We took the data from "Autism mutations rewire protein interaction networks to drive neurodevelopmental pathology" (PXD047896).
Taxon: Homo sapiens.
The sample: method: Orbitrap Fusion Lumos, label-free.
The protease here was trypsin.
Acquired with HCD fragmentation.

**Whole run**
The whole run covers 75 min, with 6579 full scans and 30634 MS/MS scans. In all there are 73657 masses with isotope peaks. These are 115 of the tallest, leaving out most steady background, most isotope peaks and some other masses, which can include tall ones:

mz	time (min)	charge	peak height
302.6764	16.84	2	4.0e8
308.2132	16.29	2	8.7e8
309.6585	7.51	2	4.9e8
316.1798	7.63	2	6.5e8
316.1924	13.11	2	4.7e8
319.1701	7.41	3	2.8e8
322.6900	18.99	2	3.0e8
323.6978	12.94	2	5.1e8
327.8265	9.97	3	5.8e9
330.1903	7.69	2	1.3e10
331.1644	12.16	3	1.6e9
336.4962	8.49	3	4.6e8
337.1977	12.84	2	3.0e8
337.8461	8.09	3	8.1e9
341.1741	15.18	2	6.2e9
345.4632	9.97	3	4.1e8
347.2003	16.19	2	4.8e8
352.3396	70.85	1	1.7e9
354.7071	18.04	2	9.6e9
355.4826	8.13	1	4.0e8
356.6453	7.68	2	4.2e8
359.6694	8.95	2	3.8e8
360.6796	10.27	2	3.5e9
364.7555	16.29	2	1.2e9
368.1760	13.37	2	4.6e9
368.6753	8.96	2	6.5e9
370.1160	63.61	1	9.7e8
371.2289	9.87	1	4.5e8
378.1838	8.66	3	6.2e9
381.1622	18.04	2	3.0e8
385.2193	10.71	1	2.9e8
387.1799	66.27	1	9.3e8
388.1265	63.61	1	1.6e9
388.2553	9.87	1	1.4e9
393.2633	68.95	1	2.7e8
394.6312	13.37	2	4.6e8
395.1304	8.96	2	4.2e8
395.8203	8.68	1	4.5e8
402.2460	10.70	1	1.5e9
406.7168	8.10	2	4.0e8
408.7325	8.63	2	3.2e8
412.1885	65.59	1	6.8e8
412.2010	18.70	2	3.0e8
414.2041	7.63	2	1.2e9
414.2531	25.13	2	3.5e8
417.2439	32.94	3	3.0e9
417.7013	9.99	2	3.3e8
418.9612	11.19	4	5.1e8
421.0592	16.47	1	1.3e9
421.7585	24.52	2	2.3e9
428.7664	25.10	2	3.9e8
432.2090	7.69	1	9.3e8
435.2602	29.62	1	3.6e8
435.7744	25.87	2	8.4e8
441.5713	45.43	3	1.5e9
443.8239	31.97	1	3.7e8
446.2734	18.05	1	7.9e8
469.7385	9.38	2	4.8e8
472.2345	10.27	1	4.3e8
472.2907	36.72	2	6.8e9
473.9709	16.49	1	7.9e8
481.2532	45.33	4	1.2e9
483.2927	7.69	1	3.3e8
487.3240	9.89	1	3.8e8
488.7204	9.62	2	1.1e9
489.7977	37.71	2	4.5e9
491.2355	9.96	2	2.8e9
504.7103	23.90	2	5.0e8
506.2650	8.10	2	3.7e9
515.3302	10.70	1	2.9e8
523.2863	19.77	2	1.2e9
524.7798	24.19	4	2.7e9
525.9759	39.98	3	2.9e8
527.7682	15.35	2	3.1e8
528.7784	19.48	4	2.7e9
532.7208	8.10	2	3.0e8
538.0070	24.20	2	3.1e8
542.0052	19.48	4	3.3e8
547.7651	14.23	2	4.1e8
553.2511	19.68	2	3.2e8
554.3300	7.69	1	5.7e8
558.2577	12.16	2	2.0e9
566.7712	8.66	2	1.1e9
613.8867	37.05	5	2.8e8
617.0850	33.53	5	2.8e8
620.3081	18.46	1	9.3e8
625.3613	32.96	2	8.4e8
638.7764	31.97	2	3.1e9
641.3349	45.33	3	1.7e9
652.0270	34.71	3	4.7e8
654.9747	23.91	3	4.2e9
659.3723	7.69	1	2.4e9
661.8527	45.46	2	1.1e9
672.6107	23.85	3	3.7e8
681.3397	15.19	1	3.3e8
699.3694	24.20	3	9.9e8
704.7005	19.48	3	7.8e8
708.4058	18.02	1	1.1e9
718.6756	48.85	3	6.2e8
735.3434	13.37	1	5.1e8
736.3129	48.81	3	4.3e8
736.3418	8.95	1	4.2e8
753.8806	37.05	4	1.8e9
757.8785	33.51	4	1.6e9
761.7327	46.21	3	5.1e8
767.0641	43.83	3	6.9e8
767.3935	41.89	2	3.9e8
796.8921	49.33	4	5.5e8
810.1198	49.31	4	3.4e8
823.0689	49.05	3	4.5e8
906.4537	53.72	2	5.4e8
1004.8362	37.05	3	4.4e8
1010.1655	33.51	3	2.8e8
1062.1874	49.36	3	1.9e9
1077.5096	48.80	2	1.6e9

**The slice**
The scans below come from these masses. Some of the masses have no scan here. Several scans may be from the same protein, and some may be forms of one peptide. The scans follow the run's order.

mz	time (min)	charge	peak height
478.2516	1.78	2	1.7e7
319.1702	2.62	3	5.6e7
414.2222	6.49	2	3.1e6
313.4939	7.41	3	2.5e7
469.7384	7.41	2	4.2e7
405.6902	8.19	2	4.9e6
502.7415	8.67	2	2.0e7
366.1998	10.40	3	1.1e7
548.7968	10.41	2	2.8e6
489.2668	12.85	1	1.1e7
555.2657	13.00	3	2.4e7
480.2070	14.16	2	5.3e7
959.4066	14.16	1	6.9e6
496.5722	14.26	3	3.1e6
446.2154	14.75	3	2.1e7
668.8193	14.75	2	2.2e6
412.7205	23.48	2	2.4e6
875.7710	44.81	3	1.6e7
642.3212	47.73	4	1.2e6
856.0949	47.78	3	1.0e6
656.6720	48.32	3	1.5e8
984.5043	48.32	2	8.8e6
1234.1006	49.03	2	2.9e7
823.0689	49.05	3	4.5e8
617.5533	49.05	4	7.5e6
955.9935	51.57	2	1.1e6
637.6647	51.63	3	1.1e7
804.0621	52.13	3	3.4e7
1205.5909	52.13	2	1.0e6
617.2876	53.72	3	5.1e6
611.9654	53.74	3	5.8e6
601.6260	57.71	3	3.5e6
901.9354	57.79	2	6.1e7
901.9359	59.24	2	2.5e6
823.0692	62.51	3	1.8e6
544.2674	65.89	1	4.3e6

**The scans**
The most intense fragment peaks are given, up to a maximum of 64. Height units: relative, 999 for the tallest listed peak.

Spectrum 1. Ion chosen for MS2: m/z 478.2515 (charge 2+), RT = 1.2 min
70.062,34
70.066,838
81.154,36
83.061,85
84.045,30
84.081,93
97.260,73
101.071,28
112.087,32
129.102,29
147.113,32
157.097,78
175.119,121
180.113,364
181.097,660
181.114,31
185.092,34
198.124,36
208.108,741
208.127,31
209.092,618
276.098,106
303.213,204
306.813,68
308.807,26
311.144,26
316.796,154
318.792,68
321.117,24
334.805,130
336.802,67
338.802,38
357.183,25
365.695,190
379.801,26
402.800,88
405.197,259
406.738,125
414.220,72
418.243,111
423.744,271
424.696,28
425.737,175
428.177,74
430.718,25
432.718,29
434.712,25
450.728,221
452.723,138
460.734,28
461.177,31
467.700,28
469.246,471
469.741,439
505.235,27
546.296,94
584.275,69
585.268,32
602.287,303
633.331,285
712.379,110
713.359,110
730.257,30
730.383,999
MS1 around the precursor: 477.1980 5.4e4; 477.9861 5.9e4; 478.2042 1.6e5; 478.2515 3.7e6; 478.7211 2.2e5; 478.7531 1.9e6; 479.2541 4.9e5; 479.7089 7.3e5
ID: QPPSQDRK
Match probability: 0.99
Protein: CUGBP Elav-like family member 4 (CELF4, Q9BZC1)
Peaks accounted for: 730.38 is y6+, 70.07 is imm P, 208.11 is b2-H2O+, 209.09 is b2-NH3+, 469.25 is parent-H2O++, 469.74 is parent-NH3++, 633.33 is y5+, 405.20 is b7++, 303.21 is y2+, 365.70 is y6++, 418.24 is y3+, 713.36 is y6-NH3+, 712.38 is y6-H2O+, 546.30 is y4+, 84.08 is imm K-NH3, 157.10 is internal-PS-CO, 428.18 is internal-PSQD, 414.22 is y7++, 584.28 is internal-PSQDR, 198.12 is a2+, 185.09 is internal-PS, 112.09 is imm R-NH3, 147.11 is y1+, 84.05 is imm Q-NH3, 129.10 is y1-H2O+, 101.07 is a1+, 357.18 is y6-NH3++

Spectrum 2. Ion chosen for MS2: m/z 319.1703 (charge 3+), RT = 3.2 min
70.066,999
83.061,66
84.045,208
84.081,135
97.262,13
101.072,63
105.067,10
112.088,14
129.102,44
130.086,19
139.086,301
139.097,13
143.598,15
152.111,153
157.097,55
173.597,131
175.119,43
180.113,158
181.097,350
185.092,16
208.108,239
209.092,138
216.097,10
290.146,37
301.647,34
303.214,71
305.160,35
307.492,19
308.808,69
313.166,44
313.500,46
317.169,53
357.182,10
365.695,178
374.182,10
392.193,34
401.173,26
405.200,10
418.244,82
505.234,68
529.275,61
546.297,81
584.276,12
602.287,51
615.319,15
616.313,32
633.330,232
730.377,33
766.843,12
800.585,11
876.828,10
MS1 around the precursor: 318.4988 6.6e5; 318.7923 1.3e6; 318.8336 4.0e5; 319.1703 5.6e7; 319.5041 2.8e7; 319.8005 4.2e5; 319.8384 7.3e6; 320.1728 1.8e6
Same neutral mass as scan 1, at another charge, but 2 min later. The peaks in common include that scan's b7++, y2+, y3+, y4+, y5+, y6+ and y6++.
ID: QPPSQDRK
Match probability: 0.99
Protein: CUGBP Elav-like family member 4 (CELF4, Q9BZC1)
Peaks accounted for: 70.07 is imm P, 208.11 is b2-H2O+, 633.33 is y5+, 84.05 is imm Q-NH3, 365.70 is y6++, 152.11 is y2++, 209.09 is b2-NH3+, 84.08 is imm K-NH3, 418.24 is y3+, 546.30 is y4+, 303.21 is y2+, 101.07 is a1+, 529.28 is y4-NH3+, 157.10 is internal-PS-CO, 317.17 is y5++, 313.50 is parent-H2O+++ isotope, 313.17 is parent-H2O+++, 129.10 is y1-H2O+, 305.16 is b3-H2O+, 392.19 is b4-H2O+, 730.38 is y6+, 130.09 is y1-NH3+, 185.09 is internal-PS, 143.60 is y2-NH3++, 615.32 is y5-H2O+, 112.09 is imm R-NH3, 584.28 is internal-PSQDR, 216.10 is internal-SQ, 405.20 is b7++, 357.18 is y6-NH3++

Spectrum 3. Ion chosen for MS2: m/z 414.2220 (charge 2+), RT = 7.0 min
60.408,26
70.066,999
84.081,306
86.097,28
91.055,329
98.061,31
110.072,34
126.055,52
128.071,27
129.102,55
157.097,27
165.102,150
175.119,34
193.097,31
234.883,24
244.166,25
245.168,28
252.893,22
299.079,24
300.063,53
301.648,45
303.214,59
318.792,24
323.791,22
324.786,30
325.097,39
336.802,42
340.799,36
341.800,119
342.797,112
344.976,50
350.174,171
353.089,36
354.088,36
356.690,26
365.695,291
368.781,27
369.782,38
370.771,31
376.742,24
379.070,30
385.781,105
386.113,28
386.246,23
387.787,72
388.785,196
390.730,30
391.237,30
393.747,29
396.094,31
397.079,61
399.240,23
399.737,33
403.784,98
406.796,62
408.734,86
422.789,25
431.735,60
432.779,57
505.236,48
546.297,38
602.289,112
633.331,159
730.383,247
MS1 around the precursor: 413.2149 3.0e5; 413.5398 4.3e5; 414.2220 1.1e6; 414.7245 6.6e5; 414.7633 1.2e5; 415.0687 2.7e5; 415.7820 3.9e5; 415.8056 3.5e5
Compared with scan 1, this peptide measures about 128.06 Da lighter. Shared peaks include that scan's y2+, y4+, y5+, y6+ and y6++.
ID: PPSQDRK
Match probability: 0.90
Protein: CUGBP Elav-like family member 4 (CELF4, Q9BZC1)
Peaks accounted for: 70.07 is imm P, 84.08 is imm K-NH3, 365.70 is y6++, 730.38 is y6+, 633.33 is y5+, 303.21 is y2+, 129.10 is y1-H2O+, 546.30 is y4+, 356.69 is y6-H2O++

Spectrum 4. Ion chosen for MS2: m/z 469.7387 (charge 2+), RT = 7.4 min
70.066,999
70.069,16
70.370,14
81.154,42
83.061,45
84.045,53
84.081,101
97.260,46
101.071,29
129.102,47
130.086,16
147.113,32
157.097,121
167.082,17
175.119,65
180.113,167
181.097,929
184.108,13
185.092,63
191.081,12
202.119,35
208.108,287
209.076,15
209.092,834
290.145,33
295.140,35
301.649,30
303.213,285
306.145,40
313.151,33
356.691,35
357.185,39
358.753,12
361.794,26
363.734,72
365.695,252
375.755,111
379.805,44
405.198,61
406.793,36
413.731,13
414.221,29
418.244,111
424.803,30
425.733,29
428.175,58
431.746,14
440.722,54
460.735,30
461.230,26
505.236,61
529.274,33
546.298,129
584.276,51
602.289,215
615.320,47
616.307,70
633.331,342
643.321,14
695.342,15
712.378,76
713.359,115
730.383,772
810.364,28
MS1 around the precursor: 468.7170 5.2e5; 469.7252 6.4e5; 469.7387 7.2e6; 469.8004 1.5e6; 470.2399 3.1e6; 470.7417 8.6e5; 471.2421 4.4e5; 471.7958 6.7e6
Relative to scan 1, the neutral mass is about 17.03 Da lighter. Shared peaks include scan 1's y1+, y2+, y3+, y4+, y5+, y6+, y6++ and y7++.
ID: [Gln->pyro-Glu]-QPPSQDRK
Match probability: 0.99
Protein: CUGBP Elav-like family member 4 (CELF4, Q9BZC1)
Peaks accounted for: 70.07 is imm P, 181.10 is a2+, 209.09 is b2+, 730.38 is y6+, 633.33 is y5+, 303.21 is y2+, 365.70 is y6++, 546.30 is y4+, 157.10 is internal-PS-CO, 713.36 is y6-NH3+, 418.24 is y3+, 84.08 is imm K-NH3, 712.38 is y6-H2O+, 616.31 is y5-NH3+, 185.09 is internal-PS, 428.18 is internal-PSQD, 84.05 is a1+, 584.28 is internal-PSQDR, 129.10 is y1-H2O+, 615.32 is y5-H2O+, 306.15 is b3+, 357.19 is y6-NH3++, 295.14 is internal-PSQ-H2O, 356.69 is y6-H2O++, 313.15 is internal-PSQ, 529.27 is y4-NH3+, 147.11 is y1+, 460.74 is parent-H2O++, 414.22 is y7++, 101.07 is imm Q, 167.08 is internal-PS-H2O, 130.09 is y1-NH3+, 191.08 is b2-H2O+

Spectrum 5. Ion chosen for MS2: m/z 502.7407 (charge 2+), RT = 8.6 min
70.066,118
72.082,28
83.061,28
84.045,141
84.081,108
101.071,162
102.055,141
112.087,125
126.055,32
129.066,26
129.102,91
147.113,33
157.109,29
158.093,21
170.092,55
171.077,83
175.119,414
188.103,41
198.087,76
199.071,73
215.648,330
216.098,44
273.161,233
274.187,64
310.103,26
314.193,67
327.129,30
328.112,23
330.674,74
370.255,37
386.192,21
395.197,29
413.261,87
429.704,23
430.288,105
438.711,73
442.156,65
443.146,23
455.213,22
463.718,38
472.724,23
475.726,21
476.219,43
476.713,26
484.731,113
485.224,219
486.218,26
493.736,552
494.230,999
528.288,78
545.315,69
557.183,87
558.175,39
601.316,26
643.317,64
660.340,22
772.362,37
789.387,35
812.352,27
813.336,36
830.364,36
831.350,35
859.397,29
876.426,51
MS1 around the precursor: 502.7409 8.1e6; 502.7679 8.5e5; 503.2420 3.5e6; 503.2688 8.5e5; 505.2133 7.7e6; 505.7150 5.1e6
ID: QSEDDVRR
Match probability: 0.99
Protein: CUGBP Elav-like family member 4 (CELF4, Q9BZC1)
Peaks accounted for: 494.23 is parent-NH3++, 493.74 is parent-H2O++, 175.12 is y1+, 273.16 is y4++, 101.07 is a1+, 102.06 is imm E, 84.05 is imm E-H2O, 112.09 is imm R-NH3, 430.29 is y3+, 557.18 is b5-H2O+, 413.26 is y3-NH3+, 528.29 is y4-NH3+, 198.09 is b2-H2O+, 330.67 is y5++, 199.07 is b2-NH3+, 438.71 is y7++, 545.32 is y4+, 314.19 is y2-NH3+, 442.16 is b4-H2O+, 643.32 is y5-NH3+, 216.10 is b2+, 188.10 is a2+, 772.36 is y6-NH3+, 813.34 is b7-NH3+, 830.36 is b7+, 789.39 is y6+, 327.13 is b3-H2O+, 859.40 is y7-NH3+, 157.11 is y1-H2O+, 395.20 is y6++, 72.08 is imm V, 812.35 is b7-H2O+, 328.11 is b3-NH3+, 443.15 is b4-NH3+, 429.70 is y7-H2O++, 660.34 is y5+, 386.19 is y6-H2O++, 158.09 is y1-NH3+

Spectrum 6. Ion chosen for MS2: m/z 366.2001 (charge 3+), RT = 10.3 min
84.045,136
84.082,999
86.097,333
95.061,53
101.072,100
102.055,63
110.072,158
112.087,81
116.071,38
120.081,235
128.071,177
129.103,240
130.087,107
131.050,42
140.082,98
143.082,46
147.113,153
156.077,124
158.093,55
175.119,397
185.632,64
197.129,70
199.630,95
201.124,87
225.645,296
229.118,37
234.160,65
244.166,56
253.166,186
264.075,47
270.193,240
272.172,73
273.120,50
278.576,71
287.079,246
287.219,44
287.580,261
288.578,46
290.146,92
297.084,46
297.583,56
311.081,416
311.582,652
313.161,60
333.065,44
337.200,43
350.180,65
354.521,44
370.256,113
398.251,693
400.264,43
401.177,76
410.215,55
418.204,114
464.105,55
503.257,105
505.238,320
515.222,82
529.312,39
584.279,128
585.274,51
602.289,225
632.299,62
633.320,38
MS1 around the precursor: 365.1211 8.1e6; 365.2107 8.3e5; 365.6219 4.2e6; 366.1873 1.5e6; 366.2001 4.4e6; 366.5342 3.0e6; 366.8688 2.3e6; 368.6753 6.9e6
ID: LRQPPSQDR
Match probability: 0.99
Protein: CUGBP Elav-like family member 4 (CELF4, Q9BZC1)
Peaks accounted for: 398.25 is b3+, 175.12 is y1+, 86.10 is imm L/I, 505.24 is y4+, 270.19 is b2+, 602.29 is y5+, 253.17 is b2-NH3+, 84.05 is imm Q-NH3, 584.28 is y5-H2O+, 418.20 is y3+, 370.26 is a3+, 101.07 is imm Q, 199.63 is b3++, 290.15 is y2+, 112.09 is imm R-NH3, 401.18 is y3-NH3+, 158.09 is y1-NH3+, 273.12 is y2-NH3+

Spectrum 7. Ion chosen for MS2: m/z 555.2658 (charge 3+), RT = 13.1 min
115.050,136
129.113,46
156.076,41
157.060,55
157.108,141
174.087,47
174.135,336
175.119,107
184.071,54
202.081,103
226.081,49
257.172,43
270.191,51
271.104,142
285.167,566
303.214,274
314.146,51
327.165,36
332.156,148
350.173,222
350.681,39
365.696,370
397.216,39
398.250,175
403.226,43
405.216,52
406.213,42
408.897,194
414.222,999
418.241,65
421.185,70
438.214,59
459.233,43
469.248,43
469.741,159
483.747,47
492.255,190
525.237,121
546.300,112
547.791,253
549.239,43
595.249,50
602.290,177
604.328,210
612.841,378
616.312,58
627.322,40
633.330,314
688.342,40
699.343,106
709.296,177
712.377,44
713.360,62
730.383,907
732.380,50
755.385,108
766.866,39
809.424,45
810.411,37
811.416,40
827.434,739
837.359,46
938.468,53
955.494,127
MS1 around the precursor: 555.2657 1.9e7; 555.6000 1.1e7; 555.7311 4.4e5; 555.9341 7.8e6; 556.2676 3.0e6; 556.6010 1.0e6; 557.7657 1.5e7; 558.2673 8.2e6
Against scan 2, this peptide measures about 708.29 Da heavier. The peaks in common include scan 2's y2+, y3+, y4+, y5+, y6+ and y6++.
ID: GGSSC[Trioxidation]LRQPPSQDRK
Match probability: 0.90
Protein: CUGBP Elav-like family member 4 (CELF4, Q9BZC1)
Peaks accounted for: 414.22 is y7++, 730.38 is y6+, 827.43 is y7+, 285.17 is internal-RQ, 612.84 is y10++, 365.70 is y6++, 633.33 is y5+, 303.21 is y2+, 547.79 is y9-NH3++, 604.33 is y10-NH3++, 709.30 is b7+, 398.25 is internal-LRQ, 469.74 is y8-NH3++, 271.10 is b4-H2O+, 115.05 is b2+, 955.49 is y8+, 546.30 is y4+, 202.08 is b3+, 421.19 is internal-C[Trioxidation]LR, 418.24 is y3+, 713.36 is y6-NH3+, 616.31 is y5-NH3+, 184.07 is b3-H2O+, 938.47 is y8-NH3+, 405.22 is y7-H2O++, 270.19 is internal-LR, 174.09 is a3+, 129.11 is imm R, 837.36 is b8+, 809.42 is y7-H2O+, 712.38 is y6-H2O+, 257.17 is internal-RQ-CO, 469.25 is y8-H2O++, 688.34 is y11++, 766.87 is y13-NH3++, 810.41 is y7-NH3+

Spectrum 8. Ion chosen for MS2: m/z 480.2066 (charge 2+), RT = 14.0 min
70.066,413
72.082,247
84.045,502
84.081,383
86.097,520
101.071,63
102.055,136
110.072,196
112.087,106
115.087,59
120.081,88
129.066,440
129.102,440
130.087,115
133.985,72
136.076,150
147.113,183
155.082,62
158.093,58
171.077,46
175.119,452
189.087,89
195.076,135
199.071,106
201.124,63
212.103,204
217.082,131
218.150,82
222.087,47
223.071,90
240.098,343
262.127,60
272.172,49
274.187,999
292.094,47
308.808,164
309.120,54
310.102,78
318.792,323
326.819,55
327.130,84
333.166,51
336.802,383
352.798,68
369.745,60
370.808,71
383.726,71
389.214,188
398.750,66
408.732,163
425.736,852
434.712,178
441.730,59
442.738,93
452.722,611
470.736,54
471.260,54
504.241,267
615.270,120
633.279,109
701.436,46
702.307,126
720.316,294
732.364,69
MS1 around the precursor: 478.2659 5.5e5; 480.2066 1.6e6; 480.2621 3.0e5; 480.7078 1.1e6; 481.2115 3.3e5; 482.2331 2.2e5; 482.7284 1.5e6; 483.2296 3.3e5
ID: [Gln->pyro-Glu]-QQSEDDVR
Match probability: 0.99
Protein: CUGBP Elav-like family member 4 (CELF4, Q9BZC1)
Peaks accounted for: 274.19 is y2+, 84.05 is a1+, 175.12 is y1+, 240.10 is b2+, 720.32 is y6+, 504.24 is y4+, 72.08 is imm V, 212.10 is a2+, 389.21 is y3+, 102.06 is imm E, 702.31 is y6-H2O+, 615.27 is y5-H2O+, 633.28 is y5+, 112.09 is imm R-NH3, 223.07 is b2-NH3+, 327.13 is b3+, 310.10 is b3-NH3+, 101.07 is imm Q, 158.09 is y1-NH3+, 309.12 is b3-H2O+, 222.09 is b2-H2O+

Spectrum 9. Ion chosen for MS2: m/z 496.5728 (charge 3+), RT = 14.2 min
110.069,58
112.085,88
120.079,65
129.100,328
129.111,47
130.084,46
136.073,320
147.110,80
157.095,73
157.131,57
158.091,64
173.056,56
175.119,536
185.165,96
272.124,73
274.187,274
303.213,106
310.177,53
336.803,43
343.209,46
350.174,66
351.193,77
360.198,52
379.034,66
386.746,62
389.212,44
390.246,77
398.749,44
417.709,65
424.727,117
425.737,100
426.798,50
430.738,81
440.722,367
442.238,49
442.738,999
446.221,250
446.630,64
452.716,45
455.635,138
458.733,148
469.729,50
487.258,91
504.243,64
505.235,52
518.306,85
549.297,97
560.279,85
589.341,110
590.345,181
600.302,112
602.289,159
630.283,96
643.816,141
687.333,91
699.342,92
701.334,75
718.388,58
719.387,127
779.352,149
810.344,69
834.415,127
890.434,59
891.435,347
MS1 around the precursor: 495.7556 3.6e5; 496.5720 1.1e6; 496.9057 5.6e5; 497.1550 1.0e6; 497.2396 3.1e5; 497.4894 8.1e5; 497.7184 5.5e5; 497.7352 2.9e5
Against scan 6, this peptide measures about 391.12 Da heavier. Recurring here: scan 6's y1+, y4+ and y5+.
ID: GGSSCLRQPPSQDR
Match probability: 0.99
Protein: CUGBP Elav-like family member 4 (CELF4, Q9BZC1)
Peaks accounted for: 175.12 is y1+, 602.29 is y5+, 643.82 is y11++, 600.30 is y10++, 699.34 is y6+, 687.33 is y12++, 350.17 is y6++, 158.09 is y1-NH3+, 505.24 is y4+

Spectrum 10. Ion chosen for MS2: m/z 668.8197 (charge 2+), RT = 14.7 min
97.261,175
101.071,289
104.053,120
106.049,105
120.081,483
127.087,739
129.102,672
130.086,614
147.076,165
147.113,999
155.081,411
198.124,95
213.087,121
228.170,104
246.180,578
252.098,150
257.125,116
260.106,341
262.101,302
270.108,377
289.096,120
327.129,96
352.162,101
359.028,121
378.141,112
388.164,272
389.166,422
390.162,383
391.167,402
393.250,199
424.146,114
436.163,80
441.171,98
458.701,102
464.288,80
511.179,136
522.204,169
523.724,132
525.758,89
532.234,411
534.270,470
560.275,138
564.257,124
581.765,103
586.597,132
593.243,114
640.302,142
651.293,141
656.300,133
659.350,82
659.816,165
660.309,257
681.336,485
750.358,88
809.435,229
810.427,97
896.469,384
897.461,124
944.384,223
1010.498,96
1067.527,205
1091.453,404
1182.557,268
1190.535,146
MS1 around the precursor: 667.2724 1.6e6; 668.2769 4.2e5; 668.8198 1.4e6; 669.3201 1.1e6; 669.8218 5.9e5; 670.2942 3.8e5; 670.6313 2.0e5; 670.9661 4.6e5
ID: GPDGNSKGC[Carbamidomethyl]AFVK
Match probability: 0.99
Protein: CUGBP Elav-like family member 4 (CELF4, Q9BZC1)
Peaks accounted for: 147.11 is y1+, 127.09 is a2+, 129.10 is y1-H2O+, 130.09 is y1-NH3+, 246.18 is y2+, 681.34 is y6+, 120.08 is imm F, 534.27 is y10++, 155.08 is b2+, 1091.45 is b11+, 896.47 is y8+, 270.11 is b3+, 1182.56 is y11+, 660.31 is parent-NH3++, 809.44 is y7+, 944.38 is b10+, 1067.53 is y10+, 393.25 is y3+, 659.82 is parent-H2O++, 252.10 is b3-H2O+, 1190.54 is b12+, 640.30 is y12++, 511.18 is b6-NH3+, 656.30 is b7+, 213.09 is internal-PD, 289.10 is internal-GC[Carbamidomethyl]A, 424.15 is b5-NH3+, 228.17 is y2-H2O+, 441.17 is b5+, 1010.50 is y9+, 327.13 is b4+, 525.76 is y10-NH3++, 436.16 is internal-GC[Carbamidomethyl]AF, 464.29 is y4+

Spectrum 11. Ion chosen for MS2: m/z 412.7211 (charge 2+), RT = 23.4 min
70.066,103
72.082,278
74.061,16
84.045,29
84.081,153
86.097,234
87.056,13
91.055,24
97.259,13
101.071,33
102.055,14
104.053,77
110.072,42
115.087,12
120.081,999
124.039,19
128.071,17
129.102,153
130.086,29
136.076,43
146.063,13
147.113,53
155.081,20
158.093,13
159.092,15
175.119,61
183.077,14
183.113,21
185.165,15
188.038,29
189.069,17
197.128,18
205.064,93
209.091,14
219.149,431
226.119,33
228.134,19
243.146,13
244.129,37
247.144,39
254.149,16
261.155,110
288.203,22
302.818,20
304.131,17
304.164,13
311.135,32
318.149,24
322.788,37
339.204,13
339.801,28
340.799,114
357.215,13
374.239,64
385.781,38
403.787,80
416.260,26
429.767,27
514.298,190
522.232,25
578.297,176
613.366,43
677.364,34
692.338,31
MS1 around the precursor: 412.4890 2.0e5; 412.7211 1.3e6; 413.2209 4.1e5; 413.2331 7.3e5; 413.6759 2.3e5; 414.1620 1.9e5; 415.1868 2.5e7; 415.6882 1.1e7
ID: FVGM[Oxidation]LNK
Match probability: 0.99
Protein: CUGBP Elav-like family member 4 (CELF4, Q9BZC1) (or a close relative)
Peaks accounted for: 120.08 is imm F, 219.15 is a2+, 72.08 is imm V, 86.10 is imm L/I, 514.30 is y5-CH4SO+, 578.30 is y5+, 84.08 is imm K-NH3, 129.10 is y1-H2O+, 261.16 is y2+, 205.06 is internal-GM[Oxidation], 104.05 is imm M, 374.24 is y3+, 147.11 is y1+, 613.37 is y6-CH4SO+, 247.14 is b2+, 244.13 is y2-NH3+, 677.36 is y6+, 130.09 is y1-NH3+, 318.15 is internal-GM[Oxidation]L, 228.13 is internal-LN, 304.13 is internal-VGM[Oxidation], 87.06 is imm N, 357.22 is y3-NH3+, 304.16 is b3+, 243.15 is y2-H2O+

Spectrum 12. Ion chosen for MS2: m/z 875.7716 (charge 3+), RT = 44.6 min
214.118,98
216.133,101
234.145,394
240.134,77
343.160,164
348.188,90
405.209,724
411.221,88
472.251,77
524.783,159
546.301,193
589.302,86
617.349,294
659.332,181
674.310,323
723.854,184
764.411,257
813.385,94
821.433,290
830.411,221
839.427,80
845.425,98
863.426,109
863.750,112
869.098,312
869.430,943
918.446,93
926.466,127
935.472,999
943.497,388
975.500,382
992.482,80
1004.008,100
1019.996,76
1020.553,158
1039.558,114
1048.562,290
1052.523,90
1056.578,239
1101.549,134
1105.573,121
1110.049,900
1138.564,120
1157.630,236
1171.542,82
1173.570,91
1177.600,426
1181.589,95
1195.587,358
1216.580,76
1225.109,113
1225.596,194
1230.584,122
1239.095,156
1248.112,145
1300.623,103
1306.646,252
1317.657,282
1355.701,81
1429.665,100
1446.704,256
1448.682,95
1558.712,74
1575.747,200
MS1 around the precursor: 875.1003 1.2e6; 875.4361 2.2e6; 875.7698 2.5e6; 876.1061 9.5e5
ID: RLFEAFGNIEEC[Carbamidomethyl]TILRGPDGNSK as its M+2 isotope
Match probability: 0.99
Protein: CUGBP Elav-like family member 4 (CELF4, Q9BZC1)
Peaks accounted for: 935.47 is b8+, 869.43 is parent-NH3+++, 1110.05 is b19++, 405.21 is y4+, 1177.60 is b10+, 234.15 is y2+, 943.50 is y9+, 975.50 is b16++, 1195.59 is b21++, 674.31 is y7+, 869.10 is parent-H2O+++, 1048.56 is b9+, 821.43 is b7+, 1317.66 is y12+, 764.41 is b6+, 1446.70 is y13+, 1306.65 is b11+, 1056.58 is y10+, 1157.63 is y11+, 830.41 is y8+, 1575.75 is y14+, 1225.60 is y22-NH3++, 546.30 is b4+, 723.85 is y13++, 659.33 is y12++, 524.78 is b9++, 1239.10 is b22++, 1101.55 is b19-NH3++, 926.47 is y9-NH3+, 1230.58 is b22-NH3++, 1138.56 is b20++, 1039.56 is y10-NH3+, 1225.11 is y22-H2O++, 1300.62 is y12-NH3+, 216.13 is y2-H2O+, 1004.01 is b17++, 1429.67 is y13-NH3+, 813.39 is y8-NH3+, 918.45 is b8-NH3+, 1052.52 is b18++, 348.19 is y3+, 411.22 is b7++, 589.30 is b10++, 472.25 is y9++, 1558.71 is y14-NH3+

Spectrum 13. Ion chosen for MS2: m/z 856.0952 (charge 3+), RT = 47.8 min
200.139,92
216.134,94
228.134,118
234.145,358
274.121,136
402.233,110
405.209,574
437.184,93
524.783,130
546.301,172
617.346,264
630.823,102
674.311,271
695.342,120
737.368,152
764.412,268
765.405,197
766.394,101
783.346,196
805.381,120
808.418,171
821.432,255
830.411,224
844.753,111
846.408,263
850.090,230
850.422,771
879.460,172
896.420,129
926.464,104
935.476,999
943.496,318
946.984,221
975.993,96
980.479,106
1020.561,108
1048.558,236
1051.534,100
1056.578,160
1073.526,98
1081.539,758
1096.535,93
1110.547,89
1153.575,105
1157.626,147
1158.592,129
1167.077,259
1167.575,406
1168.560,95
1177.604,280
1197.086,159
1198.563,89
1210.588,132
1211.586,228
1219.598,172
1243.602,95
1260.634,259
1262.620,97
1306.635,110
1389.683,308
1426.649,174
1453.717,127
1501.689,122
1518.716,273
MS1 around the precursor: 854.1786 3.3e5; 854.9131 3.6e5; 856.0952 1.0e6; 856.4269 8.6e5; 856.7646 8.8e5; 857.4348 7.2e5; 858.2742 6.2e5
ID: RLFEAFGNIEECTILRGPDGNSK
Match probability: 0.99
Protein: CUGBP Elav-like family member 4 (CELF4, Q9BZC1)
Peaks accounted for: 935.48 is b8+, 850.42 is parent-NH3+++, 1081.54 is b19++, 405.21 is y4+, 1167.58 is b21++ isotope, 234.15 is y2+, 943.50 is y9+, 1389.68 is y13+, 1177.60 is b10+, 1518.72 is y14+, 674.31 is y7+, 764.41 is b6+, 617.35 is b5+, 1167.08 is b21++, 1260.63 is y12+, 821.43 is b7+, 1048.56 is b9+, 850.09 is parent-H2O+++, 830.41 is y8+, 946.98 is b16++, 546.30 is b4+, 1056.58 is y10+, 1197.09 is y22-NH3++, 1157.63 is y11+, 1210.59 is b22++, 524.78 is b9++, 1501.69 is y14-NH3+, 695.34 is y13++, 228.13 is internal-NI, 1306.64 is b11+, 1020.56 is a9+, 926.46 is y9-NH3+, 630.82 is y12++, 1243.60 is y12-NH3+, 216.13 is y2-H2O+, 200.14 is internal-NI-CO

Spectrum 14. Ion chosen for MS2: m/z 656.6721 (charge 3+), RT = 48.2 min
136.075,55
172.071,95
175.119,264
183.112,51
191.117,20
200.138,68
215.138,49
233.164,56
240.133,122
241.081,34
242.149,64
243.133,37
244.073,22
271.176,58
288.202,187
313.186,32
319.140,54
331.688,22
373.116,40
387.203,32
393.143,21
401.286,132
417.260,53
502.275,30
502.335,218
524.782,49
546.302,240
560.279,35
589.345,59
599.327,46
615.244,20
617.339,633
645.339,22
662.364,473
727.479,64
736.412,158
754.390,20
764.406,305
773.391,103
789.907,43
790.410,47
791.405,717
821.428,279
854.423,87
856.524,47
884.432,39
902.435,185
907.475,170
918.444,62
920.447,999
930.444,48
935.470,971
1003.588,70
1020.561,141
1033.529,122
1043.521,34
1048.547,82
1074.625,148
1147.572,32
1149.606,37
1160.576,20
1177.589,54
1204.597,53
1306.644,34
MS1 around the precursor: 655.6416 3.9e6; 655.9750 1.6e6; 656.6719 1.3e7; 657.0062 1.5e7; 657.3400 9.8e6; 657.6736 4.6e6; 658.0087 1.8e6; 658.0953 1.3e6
Compared with scan 13, this peptide measures about 598.27 Da lighter. The peaks in common include scan 13's b5+, b6+, b7+, b8+, b9+, b9++, b10+ and b11+. Moved by the same mass, divided by the ion's charge: scan 13's y12+ to 662.36 (y5+ here), y12++ to 331.69 (y5++ here), y13+ to 791.41 (y6+ here), y14+ to 920.45 (y7+ here).
ID: RLFEAFGNIEEC[Carbamidomethyl]TILR
Match probability: 0.99
Protein: CUGBP Elav-like family member 4 (CELF4, Q9BZC1)
Peaks accounted for: 920.45 is y7+, 935.47 is b8+, 791.41 is y6+, 617.34 is b5+, 662.36 is y5+, 764.41 is b6+, 821.43 is b7+, 175.12 is y1+, 546.30 is b4+, 502.34 is y4+, 288.20 is y2+, 902.44 is y7-H2O+, 907.48 is a8+, 736.41 is a6+, 1020.56 is a9+, 401.29 is y3+, 1033.53 is y8+, 773.39 is y6-H2O+, 172.07 is internal-GN, 1048.55 is b9+, 918.44 is b8-NH3+, 589.35 is a5+, 271.18 is y2-NH3+, 319.14 is internal-FGN, 1177.59 is b10+, 417.26 is b3+, 1204.60 is y10+, 524.78 is b9++, 215.14 is internal-TI, 599.33 is b5-H2O+, 243.13 is internal-IE, 1149.61 is a10+, 1306.64 is b11+, 387.20 is y6-H2O++, 1147.57 is y9+, 645.34 is y5-NH3+, 331.69 is y5++, 1160.58 is b10-NH3+

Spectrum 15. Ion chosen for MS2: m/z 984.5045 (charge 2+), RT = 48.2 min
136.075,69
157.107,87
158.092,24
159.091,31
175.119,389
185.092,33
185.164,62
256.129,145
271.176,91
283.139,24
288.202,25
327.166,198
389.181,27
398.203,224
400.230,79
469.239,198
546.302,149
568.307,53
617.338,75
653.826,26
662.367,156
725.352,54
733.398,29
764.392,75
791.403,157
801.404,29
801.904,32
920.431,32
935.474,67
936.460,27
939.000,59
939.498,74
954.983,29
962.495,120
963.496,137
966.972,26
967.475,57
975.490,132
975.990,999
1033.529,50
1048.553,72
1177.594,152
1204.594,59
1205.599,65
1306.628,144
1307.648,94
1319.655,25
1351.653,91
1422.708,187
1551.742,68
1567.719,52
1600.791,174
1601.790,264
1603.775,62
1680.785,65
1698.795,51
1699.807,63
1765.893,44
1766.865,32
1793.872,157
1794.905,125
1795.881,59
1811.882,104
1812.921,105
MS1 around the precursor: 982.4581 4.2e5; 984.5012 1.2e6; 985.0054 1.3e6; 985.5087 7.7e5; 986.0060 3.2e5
Same neutral mass as scan 14, in a different charge state and at about the same time. Shared peaks include that scan's b10+, b11+, y1+, y2+, y5+, y6+, y8+ and y10+.
ID: RLFEAFGNIEEC[Carbamidomethyl]TILR
Match probability: 0.99
Protein: CUGBP Elav-like family member 4 (CELF4, Q9BZC1)
Peaks accounted for: 975.99 is parent-NH3++, 175.12 is y1+, 1422.71 is y12+, 791.40 is y6+, 1793.87 is b15+, 662.37 is y5+, 1177.59 is b10+, 546.30 is b4+, 1306.63 is b11+, 975.49 is parent-H2O++, 1811.88 is y15+, 1351.65 is y11+, 271.18 is y2-NH3+, 157.11 is y1-H2O+, 400.23 is b3-NH3+, 617.34 is b5+, 1048.55 is b9+, 1551.74 is y13+, 935.47 is b8+, 1205.60 is y10+ isotope, 1680.79 is b14+, 1699.81 is y14+ isotope, 1204.59 is y10+, 1567.72 is b13+, 1698.80 is y14+, 1033.53 is y8+, 1765.89 is a15+, 653.83 is b11++, 288.20 is y2+, 158.09 is y1-NH3+

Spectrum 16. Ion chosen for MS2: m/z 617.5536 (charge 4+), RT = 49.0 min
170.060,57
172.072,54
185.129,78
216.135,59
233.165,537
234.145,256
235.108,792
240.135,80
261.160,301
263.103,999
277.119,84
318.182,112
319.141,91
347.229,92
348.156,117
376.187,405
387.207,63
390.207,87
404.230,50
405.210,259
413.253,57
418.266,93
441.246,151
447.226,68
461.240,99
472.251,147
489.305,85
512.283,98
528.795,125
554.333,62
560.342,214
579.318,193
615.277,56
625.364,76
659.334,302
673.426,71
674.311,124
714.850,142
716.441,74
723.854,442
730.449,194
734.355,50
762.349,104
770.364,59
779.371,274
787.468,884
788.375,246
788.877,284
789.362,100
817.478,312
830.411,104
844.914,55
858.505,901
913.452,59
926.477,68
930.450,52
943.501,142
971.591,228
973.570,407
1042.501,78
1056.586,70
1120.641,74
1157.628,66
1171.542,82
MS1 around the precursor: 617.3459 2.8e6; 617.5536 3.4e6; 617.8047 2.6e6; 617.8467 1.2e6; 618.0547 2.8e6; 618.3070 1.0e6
Against scan 13, the neutral mass is about 99.08 Da lighter. Recurring here: scan 13's y2+, y4+, y7+, y8+, y9+, y10+ and y11+.
ID: LFEAFGNIEEC[Carbamidomethyl]TILRGPDGNSK
Match probability: 0.99
Protein: CUGBP Elav-like family member 4 (CELF4, Q9BZC1)
Peaks accounted for: 233.17 is a2+, 723.85 is y13++, 659.33 is y12++, 261.16 is b2+, 788.88 is y14++ isotope, 779.37 is b7+, 405.21 is y4+, 234.15 is y2+, 788.38 is y14++, 579.32 is y11++, 472.25 is y9++, 943.50 is y9+, 714.85 is y13-H2O++, 528.80 is y10++, 674.31 is y7+, 348.16 is internal-FEA, 762.35 is b7-NH3+, 830.41 is y8+, 461.24 is b4+, 319.14 is internal-FGN, 390.21 is b3+, 1056.59 is y10+, 926.48 is y9-NH3+, 1157.63 is y11+, 216.14 is y2-H2O+, 844.91 is y15++, 930.45 is y17++
Probably mixed in: DFLAGGIAAAISK, charge 2, m/z 617.35; its peaks: 263.10 is b2+, 347.23 is y3+, 376.19 is b3+, 418.27 is y4+, 447.23 is b4+, 489.31 is y5+, 560.34 is y6+, 673.43 is y7+, 730.45 is y8+, 787.47 is y9+, 858.51 is y10+, 971.59 is y11+

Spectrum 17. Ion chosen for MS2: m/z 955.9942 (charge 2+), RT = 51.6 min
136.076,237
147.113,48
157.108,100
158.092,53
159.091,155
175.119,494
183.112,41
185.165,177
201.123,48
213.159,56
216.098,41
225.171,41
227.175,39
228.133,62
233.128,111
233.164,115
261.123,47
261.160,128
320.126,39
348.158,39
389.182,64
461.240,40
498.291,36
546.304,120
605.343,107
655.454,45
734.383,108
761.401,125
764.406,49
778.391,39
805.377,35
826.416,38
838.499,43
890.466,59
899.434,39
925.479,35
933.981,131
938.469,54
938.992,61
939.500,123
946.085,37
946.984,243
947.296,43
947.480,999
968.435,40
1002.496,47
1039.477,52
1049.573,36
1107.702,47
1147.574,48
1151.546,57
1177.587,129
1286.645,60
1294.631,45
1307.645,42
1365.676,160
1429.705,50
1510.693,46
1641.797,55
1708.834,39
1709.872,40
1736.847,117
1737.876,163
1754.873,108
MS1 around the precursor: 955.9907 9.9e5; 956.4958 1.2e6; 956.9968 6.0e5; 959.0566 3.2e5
Relative to scan 15, the neutral mass is about 57.02 Da lighter. The peaks in common include scan 15's b4+, b10+ and y1+. Shifted by that mass: scan 15's b13+ to 1510.69, b15+ to 1736.85, y5+ to 605.34, y6+ to 734.38, y10+ to 1147.57.
ID: RLFEAFGNIEECTILR
Match probability: 0.99
Protein: CUGBP Elav-like family member 4 (CELF4, Q9BZC1)
Peaks accounted for: 947.48 is parent-NH3++, 175.12 is y1+, 946.98 is parent-H2O++, 1365.68 is y12+, 1177.59 is b10+, 261.16 is internal-LF, 546.30 is b4+, 1736.85 is b15+, 233.16 is internal-LF-CO, 1754.87 is y15+, 734.38 is y6+, 605.34 is y5+, 157.11 is y1-H2O+, 228.13 is internal-NI, 1641.80 is y14+, 158.09 is y1-NH3+, 764.41 is b6+, 1147.57 is y10+, 1510.69 is b13+, 1294.63 is y11+, 461.24 is internal-LFEA, 227.18 is internal-IL

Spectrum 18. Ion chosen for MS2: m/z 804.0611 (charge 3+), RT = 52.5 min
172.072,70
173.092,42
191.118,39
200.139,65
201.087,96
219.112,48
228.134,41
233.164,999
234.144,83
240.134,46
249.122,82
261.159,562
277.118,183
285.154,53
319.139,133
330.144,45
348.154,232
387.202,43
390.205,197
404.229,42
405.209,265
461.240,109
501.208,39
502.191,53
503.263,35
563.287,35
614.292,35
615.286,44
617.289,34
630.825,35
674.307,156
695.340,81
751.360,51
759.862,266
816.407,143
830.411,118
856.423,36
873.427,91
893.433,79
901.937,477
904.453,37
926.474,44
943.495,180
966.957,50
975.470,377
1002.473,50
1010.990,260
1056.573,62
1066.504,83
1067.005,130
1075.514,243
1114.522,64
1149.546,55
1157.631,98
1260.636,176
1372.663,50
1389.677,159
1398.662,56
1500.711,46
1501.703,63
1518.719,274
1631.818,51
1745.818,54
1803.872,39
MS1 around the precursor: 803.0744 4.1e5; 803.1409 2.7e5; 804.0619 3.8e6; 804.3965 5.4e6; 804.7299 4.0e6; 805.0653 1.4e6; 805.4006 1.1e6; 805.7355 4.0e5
Compared with scan 16, the neutral mass is about 57.02 Da lighter. Recurring here: scan 16's b4+, y2+, y4+, y7+, y8+, y9+, y10+ and y11+. Shifted by that mass, divided by the ion's charge: that scan's y12++ to 630.83, y13++ to 695.34, y14++ to 759.86, y15++ to 816.41, y17++ to 901.94.
ID: LFEAFGNIEECTILRGPDGNSK
Match probability: 0.99
Protein: CUGBP Elav-like family member 4 (CELF4, Q9BZC1)
Peaks accounted for: 233.16 is a2+, 261.16 is b2+, 901.94 is y17++, 975.47 is y18++, 1518.72 is y14+, 759.86 is y14++, 405.21 is y4+, 1010.99 is y19++, 1075.51 is y20++, 348.15 is internal-FEA, 390.21 is b3+, 277.12 is internal-FE, 943.50 is y9+, 1260.64 is y12+, 1389.68 is y13+, 674.31 is y7+, 816.41 is y15++, 319.14 is internal-FGN, 1067.01 is y20-NH3++, 830.41 is y8+, 461.24 is b4+, 1157.63 is y11+, 201.09 is internal-EA, 873.43 is y16++, 234.14 is y2+, 1066.50 is y20-H2O++, 249.12 is internal-FE-CO, 695.34 is y13++, 893.43 is y17-NH3++, 172.07 is internal-GN, 200.14 is internal-NI-CO, 1501.70 is y14-NH3+, 1056.57 is y10+, 285.15 is internal-GNI, 751.36 is y14-NH3++, 1631.82 is y15+, 1002.47 is y19-NH3++, 1372.66 is y13-NH3+, 966.96 is y18-NH3++, 219.11 is internal-AF, 1500.71 is y14-H2O+, 330.14 is internal-FEA-H2O, 926.47 is y9-NH3+, 387.20 is y4-H2O+, 173.09 is internal-EA-CO, 228.13 is internal-NI, 191.12 is internal-AF-CO, 630.83 is y12++, 617.29 is y6+

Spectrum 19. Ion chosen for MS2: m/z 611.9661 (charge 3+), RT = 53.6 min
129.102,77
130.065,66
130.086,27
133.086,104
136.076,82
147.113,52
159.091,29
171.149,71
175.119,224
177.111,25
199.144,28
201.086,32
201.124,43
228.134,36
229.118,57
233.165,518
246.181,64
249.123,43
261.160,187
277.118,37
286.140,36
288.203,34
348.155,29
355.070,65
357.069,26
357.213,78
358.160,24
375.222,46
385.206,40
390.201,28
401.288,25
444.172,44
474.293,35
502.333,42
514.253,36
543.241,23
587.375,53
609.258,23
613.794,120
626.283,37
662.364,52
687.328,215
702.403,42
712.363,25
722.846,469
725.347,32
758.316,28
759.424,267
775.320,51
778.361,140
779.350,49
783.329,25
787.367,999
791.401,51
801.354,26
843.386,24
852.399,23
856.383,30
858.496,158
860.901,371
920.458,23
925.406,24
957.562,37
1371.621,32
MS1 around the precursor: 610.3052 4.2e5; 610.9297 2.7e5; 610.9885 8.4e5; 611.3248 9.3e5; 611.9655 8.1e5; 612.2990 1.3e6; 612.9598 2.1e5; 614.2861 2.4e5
ID: unassigned

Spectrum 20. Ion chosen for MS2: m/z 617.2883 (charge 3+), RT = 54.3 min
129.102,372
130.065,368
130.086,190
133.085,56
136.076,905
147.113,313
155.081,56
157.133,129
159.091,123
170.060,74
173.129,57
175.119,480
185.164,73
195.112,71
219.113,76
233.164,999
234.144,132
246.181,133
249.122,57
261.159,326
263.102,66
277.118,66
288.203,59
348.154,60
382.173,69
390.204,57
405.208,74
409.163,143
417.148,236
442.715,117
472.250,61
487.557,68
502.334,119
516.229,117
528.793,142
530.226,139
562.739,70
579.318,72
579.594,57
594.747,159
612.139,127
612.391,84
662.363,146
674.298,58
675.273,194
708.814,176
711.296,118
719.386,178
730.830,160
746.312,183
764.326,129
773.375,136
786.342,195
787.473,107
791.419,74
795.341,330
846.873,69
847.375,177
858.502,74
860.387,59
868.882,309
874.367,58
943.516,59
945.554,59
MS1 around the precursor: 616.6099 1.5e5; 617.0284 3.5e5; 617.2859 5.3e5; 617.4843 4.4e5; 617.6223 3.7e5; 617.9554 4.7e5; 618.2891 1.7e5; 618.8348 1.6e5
Relative to scan 15, this peptide measures about 118.15 Da lighter. Shared peaks include scan 15's y1+, y2+, y5+ and y6+.
ID: LFEAFGNIEEC[Carbamidomethyl]TILR + a calcium ion in place of two protons (+37.947 Da) (site open)
Match probability: 0.90
Protein: CUGBP Elav-like family member 4 (CELF4, Q9BZC1)
Peaks accounted for: 233.16 is a2+, 175.12 is y1+, 795.34 is y13++, 261.16 is b2+, 868.88 is y14++, 786.34 is y13-H2O++, 730.83 is y12++, 662.36 is y5+, 502.33 is y4+, 791.42 is y6+, 487.56 is y12+++, 348.15 is internal-FEA, 288.20 is y2+, 390.20 is b3+, 579.59 is y14+++

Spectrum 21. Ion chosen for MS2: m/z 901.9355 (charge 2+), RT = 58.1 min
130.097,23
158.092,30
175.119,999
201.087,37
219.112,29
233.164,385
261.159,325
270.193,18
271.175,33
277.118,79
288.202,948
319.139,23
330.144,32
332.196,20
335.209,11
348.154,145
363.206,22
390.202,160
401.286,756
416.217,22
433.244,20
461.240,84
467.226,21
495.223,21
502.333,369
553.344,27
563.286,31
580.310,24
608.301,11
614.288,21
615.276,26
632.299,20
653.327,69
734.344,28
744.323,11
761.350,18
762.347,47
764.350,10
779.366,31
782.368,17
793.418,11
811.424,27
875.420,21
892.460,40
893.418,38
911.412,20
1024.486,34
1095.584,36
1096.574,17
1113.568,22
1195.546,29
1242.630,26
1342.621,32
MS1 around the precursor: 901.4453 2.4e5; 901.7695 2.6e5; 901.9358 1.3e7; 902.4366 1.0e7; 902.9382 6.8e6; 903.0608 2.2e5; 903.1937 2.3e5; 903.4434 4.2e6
Compared with scan 20, this peptide measures about 46.99 Da lighter. Shared peaks include scan 20's b2+, b3+, y1+, y2+ and y4+.
ID: LFEAFGNIEEC[Trioxidation]TILR
Match probability: 0.90
Protein: CUGBP Elav-like family member 4 (CELF4, Q9BZC1)
Peaks accounted for: 175.12 is y1+, 288.20 is y2+, 401.29 is y3+, 233.16 is a2+, 502.33 is y4+, 261.16 is b2+, 390.20 is b3+, 348.15 is internal-FEA, 461.24 is b4+, 277.12 is internal-FE, 653.33 is y5+, 762.35 is b7-NH3+, 892.46 is b8+, 893.42 is parent-NH3++, 201.09 is internal-EA, 1024.49 is y8+, 271.18 is y2-NH3+, 330.14 is internal-FEA-H2O, 1342.62 is y11+, 779.37 is b7+, 158.09 is y1-NH3+, 1195.55 is y10+, 219.11 is internal-AF, 580.31 is a5+, 319.14 is internal-FGN, 495.22 is internal-FEAF, 875.42 is b8-NH3+, 911.41 is y7+, 433.24 is a4+, 270.19 is y2-H2O+, 782.37 is y6+, 608.30 is b5+, 764.35 is y6-H2O+

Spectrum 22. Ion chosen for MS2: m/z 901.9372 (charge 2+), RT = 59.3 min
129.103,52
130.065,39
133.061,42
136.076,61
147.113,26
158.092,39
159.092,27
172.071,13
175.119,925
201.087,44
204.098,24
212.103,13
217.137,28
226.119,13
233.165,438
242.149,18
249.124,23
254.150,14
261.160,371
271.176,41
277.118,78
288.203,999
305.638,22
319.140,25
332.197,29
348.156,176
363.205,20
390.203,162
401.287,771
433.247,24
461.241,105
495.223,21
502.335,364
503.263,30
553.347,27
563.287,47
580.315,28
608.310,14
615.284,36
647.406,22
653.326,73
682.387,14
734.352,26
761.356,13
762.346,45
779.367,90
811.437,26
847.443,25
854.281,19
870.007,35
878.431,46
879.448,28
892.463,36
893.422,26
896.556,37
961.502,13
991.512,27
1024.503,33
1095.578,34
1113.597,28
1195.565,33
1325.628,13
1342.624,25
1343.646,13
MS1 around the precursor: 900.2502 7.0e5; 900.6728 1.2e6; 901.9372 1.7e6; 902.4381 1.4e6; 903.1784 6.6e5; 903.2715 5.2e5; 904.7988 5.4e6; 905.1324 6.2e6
Same precursor as scan 21. Shared peaks include that scan's y1+, y2+, y3+, y4+, y5+, y8+, y10+ and y11+.
ID: LFEAFGNIEEC[Trioxidation]TILR
Match probability: 0.90
Protein: CUGBP Elav-like family member 4 (CELF4, Q9BZC1)
Peaks accounted for: 288.20 is y2+, 175.12 is y1+, 401.29 is y3+, 233.17 is a2+, 261.16 is b2+, 502.34 is y4+, 348.16 is internal-FEA, 390.20 is b3+, 461.24 is b4+, 779.37 is b7+, 277.12 is internal-FE, 653.33 is y5+, 762.35 is b7-NH3+, 201.09 is internal-EA, 271.18 is y2-NH3+, 158.09 is y1-NH3+, 892.46 is b8+, 1195.57 is y10+, 1024.50 is y8+, 580.32 is a5+, 893.42 is parent-NH3++, 1342.62 is y11+, 319.14 is internal-FGN, 433.25 is a4+, 249.12 is internal-FE-CO, 495.22 is internal-FEAF, 608.31 is b5+, 761.36 is b7-H2O+, 172.07 is internal-GN

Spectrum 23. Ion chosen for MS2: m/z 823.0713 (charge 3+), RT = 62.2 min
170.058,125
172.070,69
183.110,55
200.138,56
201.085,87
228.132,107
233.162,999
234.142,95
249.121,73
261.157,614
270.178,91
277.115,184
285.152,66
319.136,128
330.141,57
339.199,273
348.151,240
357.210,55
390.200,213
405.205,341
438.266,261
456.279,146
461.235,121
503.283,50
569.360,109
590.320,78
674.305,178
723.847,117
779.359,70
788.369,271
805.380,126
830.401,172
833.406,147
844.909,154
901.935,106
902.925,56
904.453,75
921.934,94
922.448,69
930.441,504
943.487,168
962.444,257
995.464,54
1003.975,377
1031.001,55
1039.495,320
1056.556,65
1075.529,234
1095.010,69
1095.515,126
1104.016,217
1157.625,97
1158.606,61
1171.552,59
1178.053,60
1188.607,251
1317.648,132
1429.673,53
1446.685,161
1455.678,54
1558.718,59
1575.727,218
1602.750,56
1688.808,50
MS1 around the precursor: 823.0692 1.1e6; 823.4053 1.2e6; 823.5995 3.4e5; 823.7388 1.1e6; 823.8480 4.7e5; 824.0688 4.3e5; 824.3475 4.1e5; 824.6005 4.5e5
Same neutral mass as scan 16, at another charge, but 13 min later. Recurring here: that scan's y7+, y8+, y9+, y11+, y13++, y14++, y15++ and y17++.
ID: LFEAFGNIEEC[Carbamidomethyl]TILRGPDGNSK
Match probability: 0.99
Protein: CUGBP Elav-like family member 4 (CELF4, Q9BZC1)
Peaks accounted for: 233.16 is a2+, 261.16 is b2+, 930.44 is y17++, 1003.98 is y18++, 405.21 is y4+, 1039.50 is y19++, 788.37 is y14++, 348.15 is internal-FEA, 1575.73 is y14+, 1104.02 is y20++, 390.20 is b3+, 277.12 is internal-FE, 674.31 is y7+, 830.40 is y8+, 943.49 is y9+, 1446.69 is y13+, 844.91 is y15++, 1317.65 is y12+, 319.14 is internal-FGN, 1095.52 is y20-H2O++ isotope, 461.24 is b4+, 723.85 is y13++, 228.13 is internal-NI, 901.94 is y16++, 1157.63 is y11+, 234.14 is y2+, 921.93 is y17-NH3++, 201.09 is internal-EA, 249.12 is internal-FE-CO, 779.36 is b7+, 1095.01 is y20-H2O++, 172.07 is internal-GN, 285.15 is internal-GNI, 330.14 is internal-FEA-H2O, 200.14 is internal-NI-CO, 995.46 is y18-NH3++, 1429.67 is y13-NH3+, 1688.81 is y15+

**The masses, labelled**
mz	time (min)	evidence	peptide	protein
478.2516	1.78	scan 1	QPPSQDRK	CELF4
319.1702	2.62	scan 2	QPPSQDRK	CELF4
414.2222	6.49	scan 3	PPSQDRK	CELF4
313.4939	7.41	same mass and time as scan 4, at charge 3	[Gln->pyro-Glu]-QPPSQDRK	CELF4
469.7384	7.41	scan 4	[Gln->pyro-Glu]-QPPSQDRK	CELF4
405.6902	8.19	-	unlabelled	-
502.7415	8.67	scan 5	QSEDDVRR	CELF4
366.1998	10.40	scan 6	LRQPPSQDR	CELF4
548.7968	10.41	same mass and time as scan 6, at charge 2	LRQPPSQDR	CELF4
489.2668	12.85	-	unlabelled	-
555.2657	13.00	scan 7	GGSSC[Trioxidation]LRQPPSQDRK	CELF4
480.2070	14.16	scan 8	[Gln->pyro-Glu]-QQSEDDVR	CELF4
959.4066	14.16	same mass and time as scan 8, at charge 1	[Gln->pyro-Glu]-QQSEDDVR	CELF4
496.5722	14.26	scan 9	GGSSCLRQPPSQDR	CELF4
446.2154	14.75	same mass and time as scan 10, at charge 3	GPDGNSKGC[Carbamidomethyl]AFVK	CELF4
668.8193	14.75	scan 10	GPDGNSKGC[Carbamidomethyl]AFVK	CELF4
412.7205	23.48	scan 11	FVGM[Oxidation]LNK	CELF4 (or a close relative)
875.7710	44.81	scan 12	RLFEAFGNIEEC[Carbamidomethyl]TILRGPDGNSK as its M+2 isotope	CELF4
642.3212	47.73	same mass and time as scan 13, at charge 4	RLFEAFGNIEECTILRGPDGNSK	CELF4
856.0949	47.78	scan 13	RLFEAFGNIEECTILRGPDGNSK	CELF4
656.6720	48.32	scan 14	RLFEAFGNIEEC[Carbamidomethyl]TILR	CELF4
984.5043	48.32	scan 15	RLFEAFGNIEEC[Carbamidomethyl]TILR	CELF4
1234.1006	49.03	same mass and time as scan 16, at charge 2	LFEAFGNIEEC[Carbamidomethyl]TILRGPDGNSK	CELF4
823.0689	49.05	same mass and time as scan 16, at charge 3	LFEAFGNIEEC[Carbamidomethyl]TILRGPDGNSK	CELF4
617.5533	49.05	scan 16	LFEAFGNIEEC[Carbamidomethyl]TILRGPDGNSK	CELF4
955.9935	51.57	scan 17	RLFEAFGNIEECTILR	CELF4
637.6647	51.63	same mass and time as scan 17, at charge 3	RLFEAFGNIEECTILR	CELF4
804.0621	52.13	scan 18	LFEAFGNIEECTILRGPDGNSK	CELF4
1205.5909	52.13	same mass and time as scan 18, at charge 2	LFEAFGNIEECTILRGPDGNSK	CELF4
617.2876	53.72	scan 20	LFEAFGNIEEC[Carbamidomethyl]TILR, carrying a calcium ion in place of two protons (+37.947 Da) at an undetermined site	CELF4
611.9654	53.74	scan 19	unlabelled	-
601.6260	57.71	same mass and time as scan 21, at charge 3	LFEAFGNIEEC[Trioxidation]TILR	CELF4
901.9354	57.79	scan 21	LFEAFGNIEEC[Trioxidation]TILR	CELF4
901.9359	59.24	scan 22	LFEAFGNIEEC[Trioxidation]TILR	CELF4
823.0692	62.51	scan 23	LFEAFGNIEEC[Carbamidomethyl]TILRGPDGNSK	CELF4
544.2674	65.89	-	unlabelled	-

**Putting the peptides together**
- Scans 1, 2, 3, 4, 5, 6, 7, 8, 9, 10, 11, 12, 13, 14, 15, 16, 17, 18, 20, 21, 22 and 23: 13 peptides of CUGBP Elav-like family member 4 (CELF4, Q9BZC1). These scans cover residues 139-153 and 155-198 of its 486 residues. 1 of the peptides could also come from a close relative.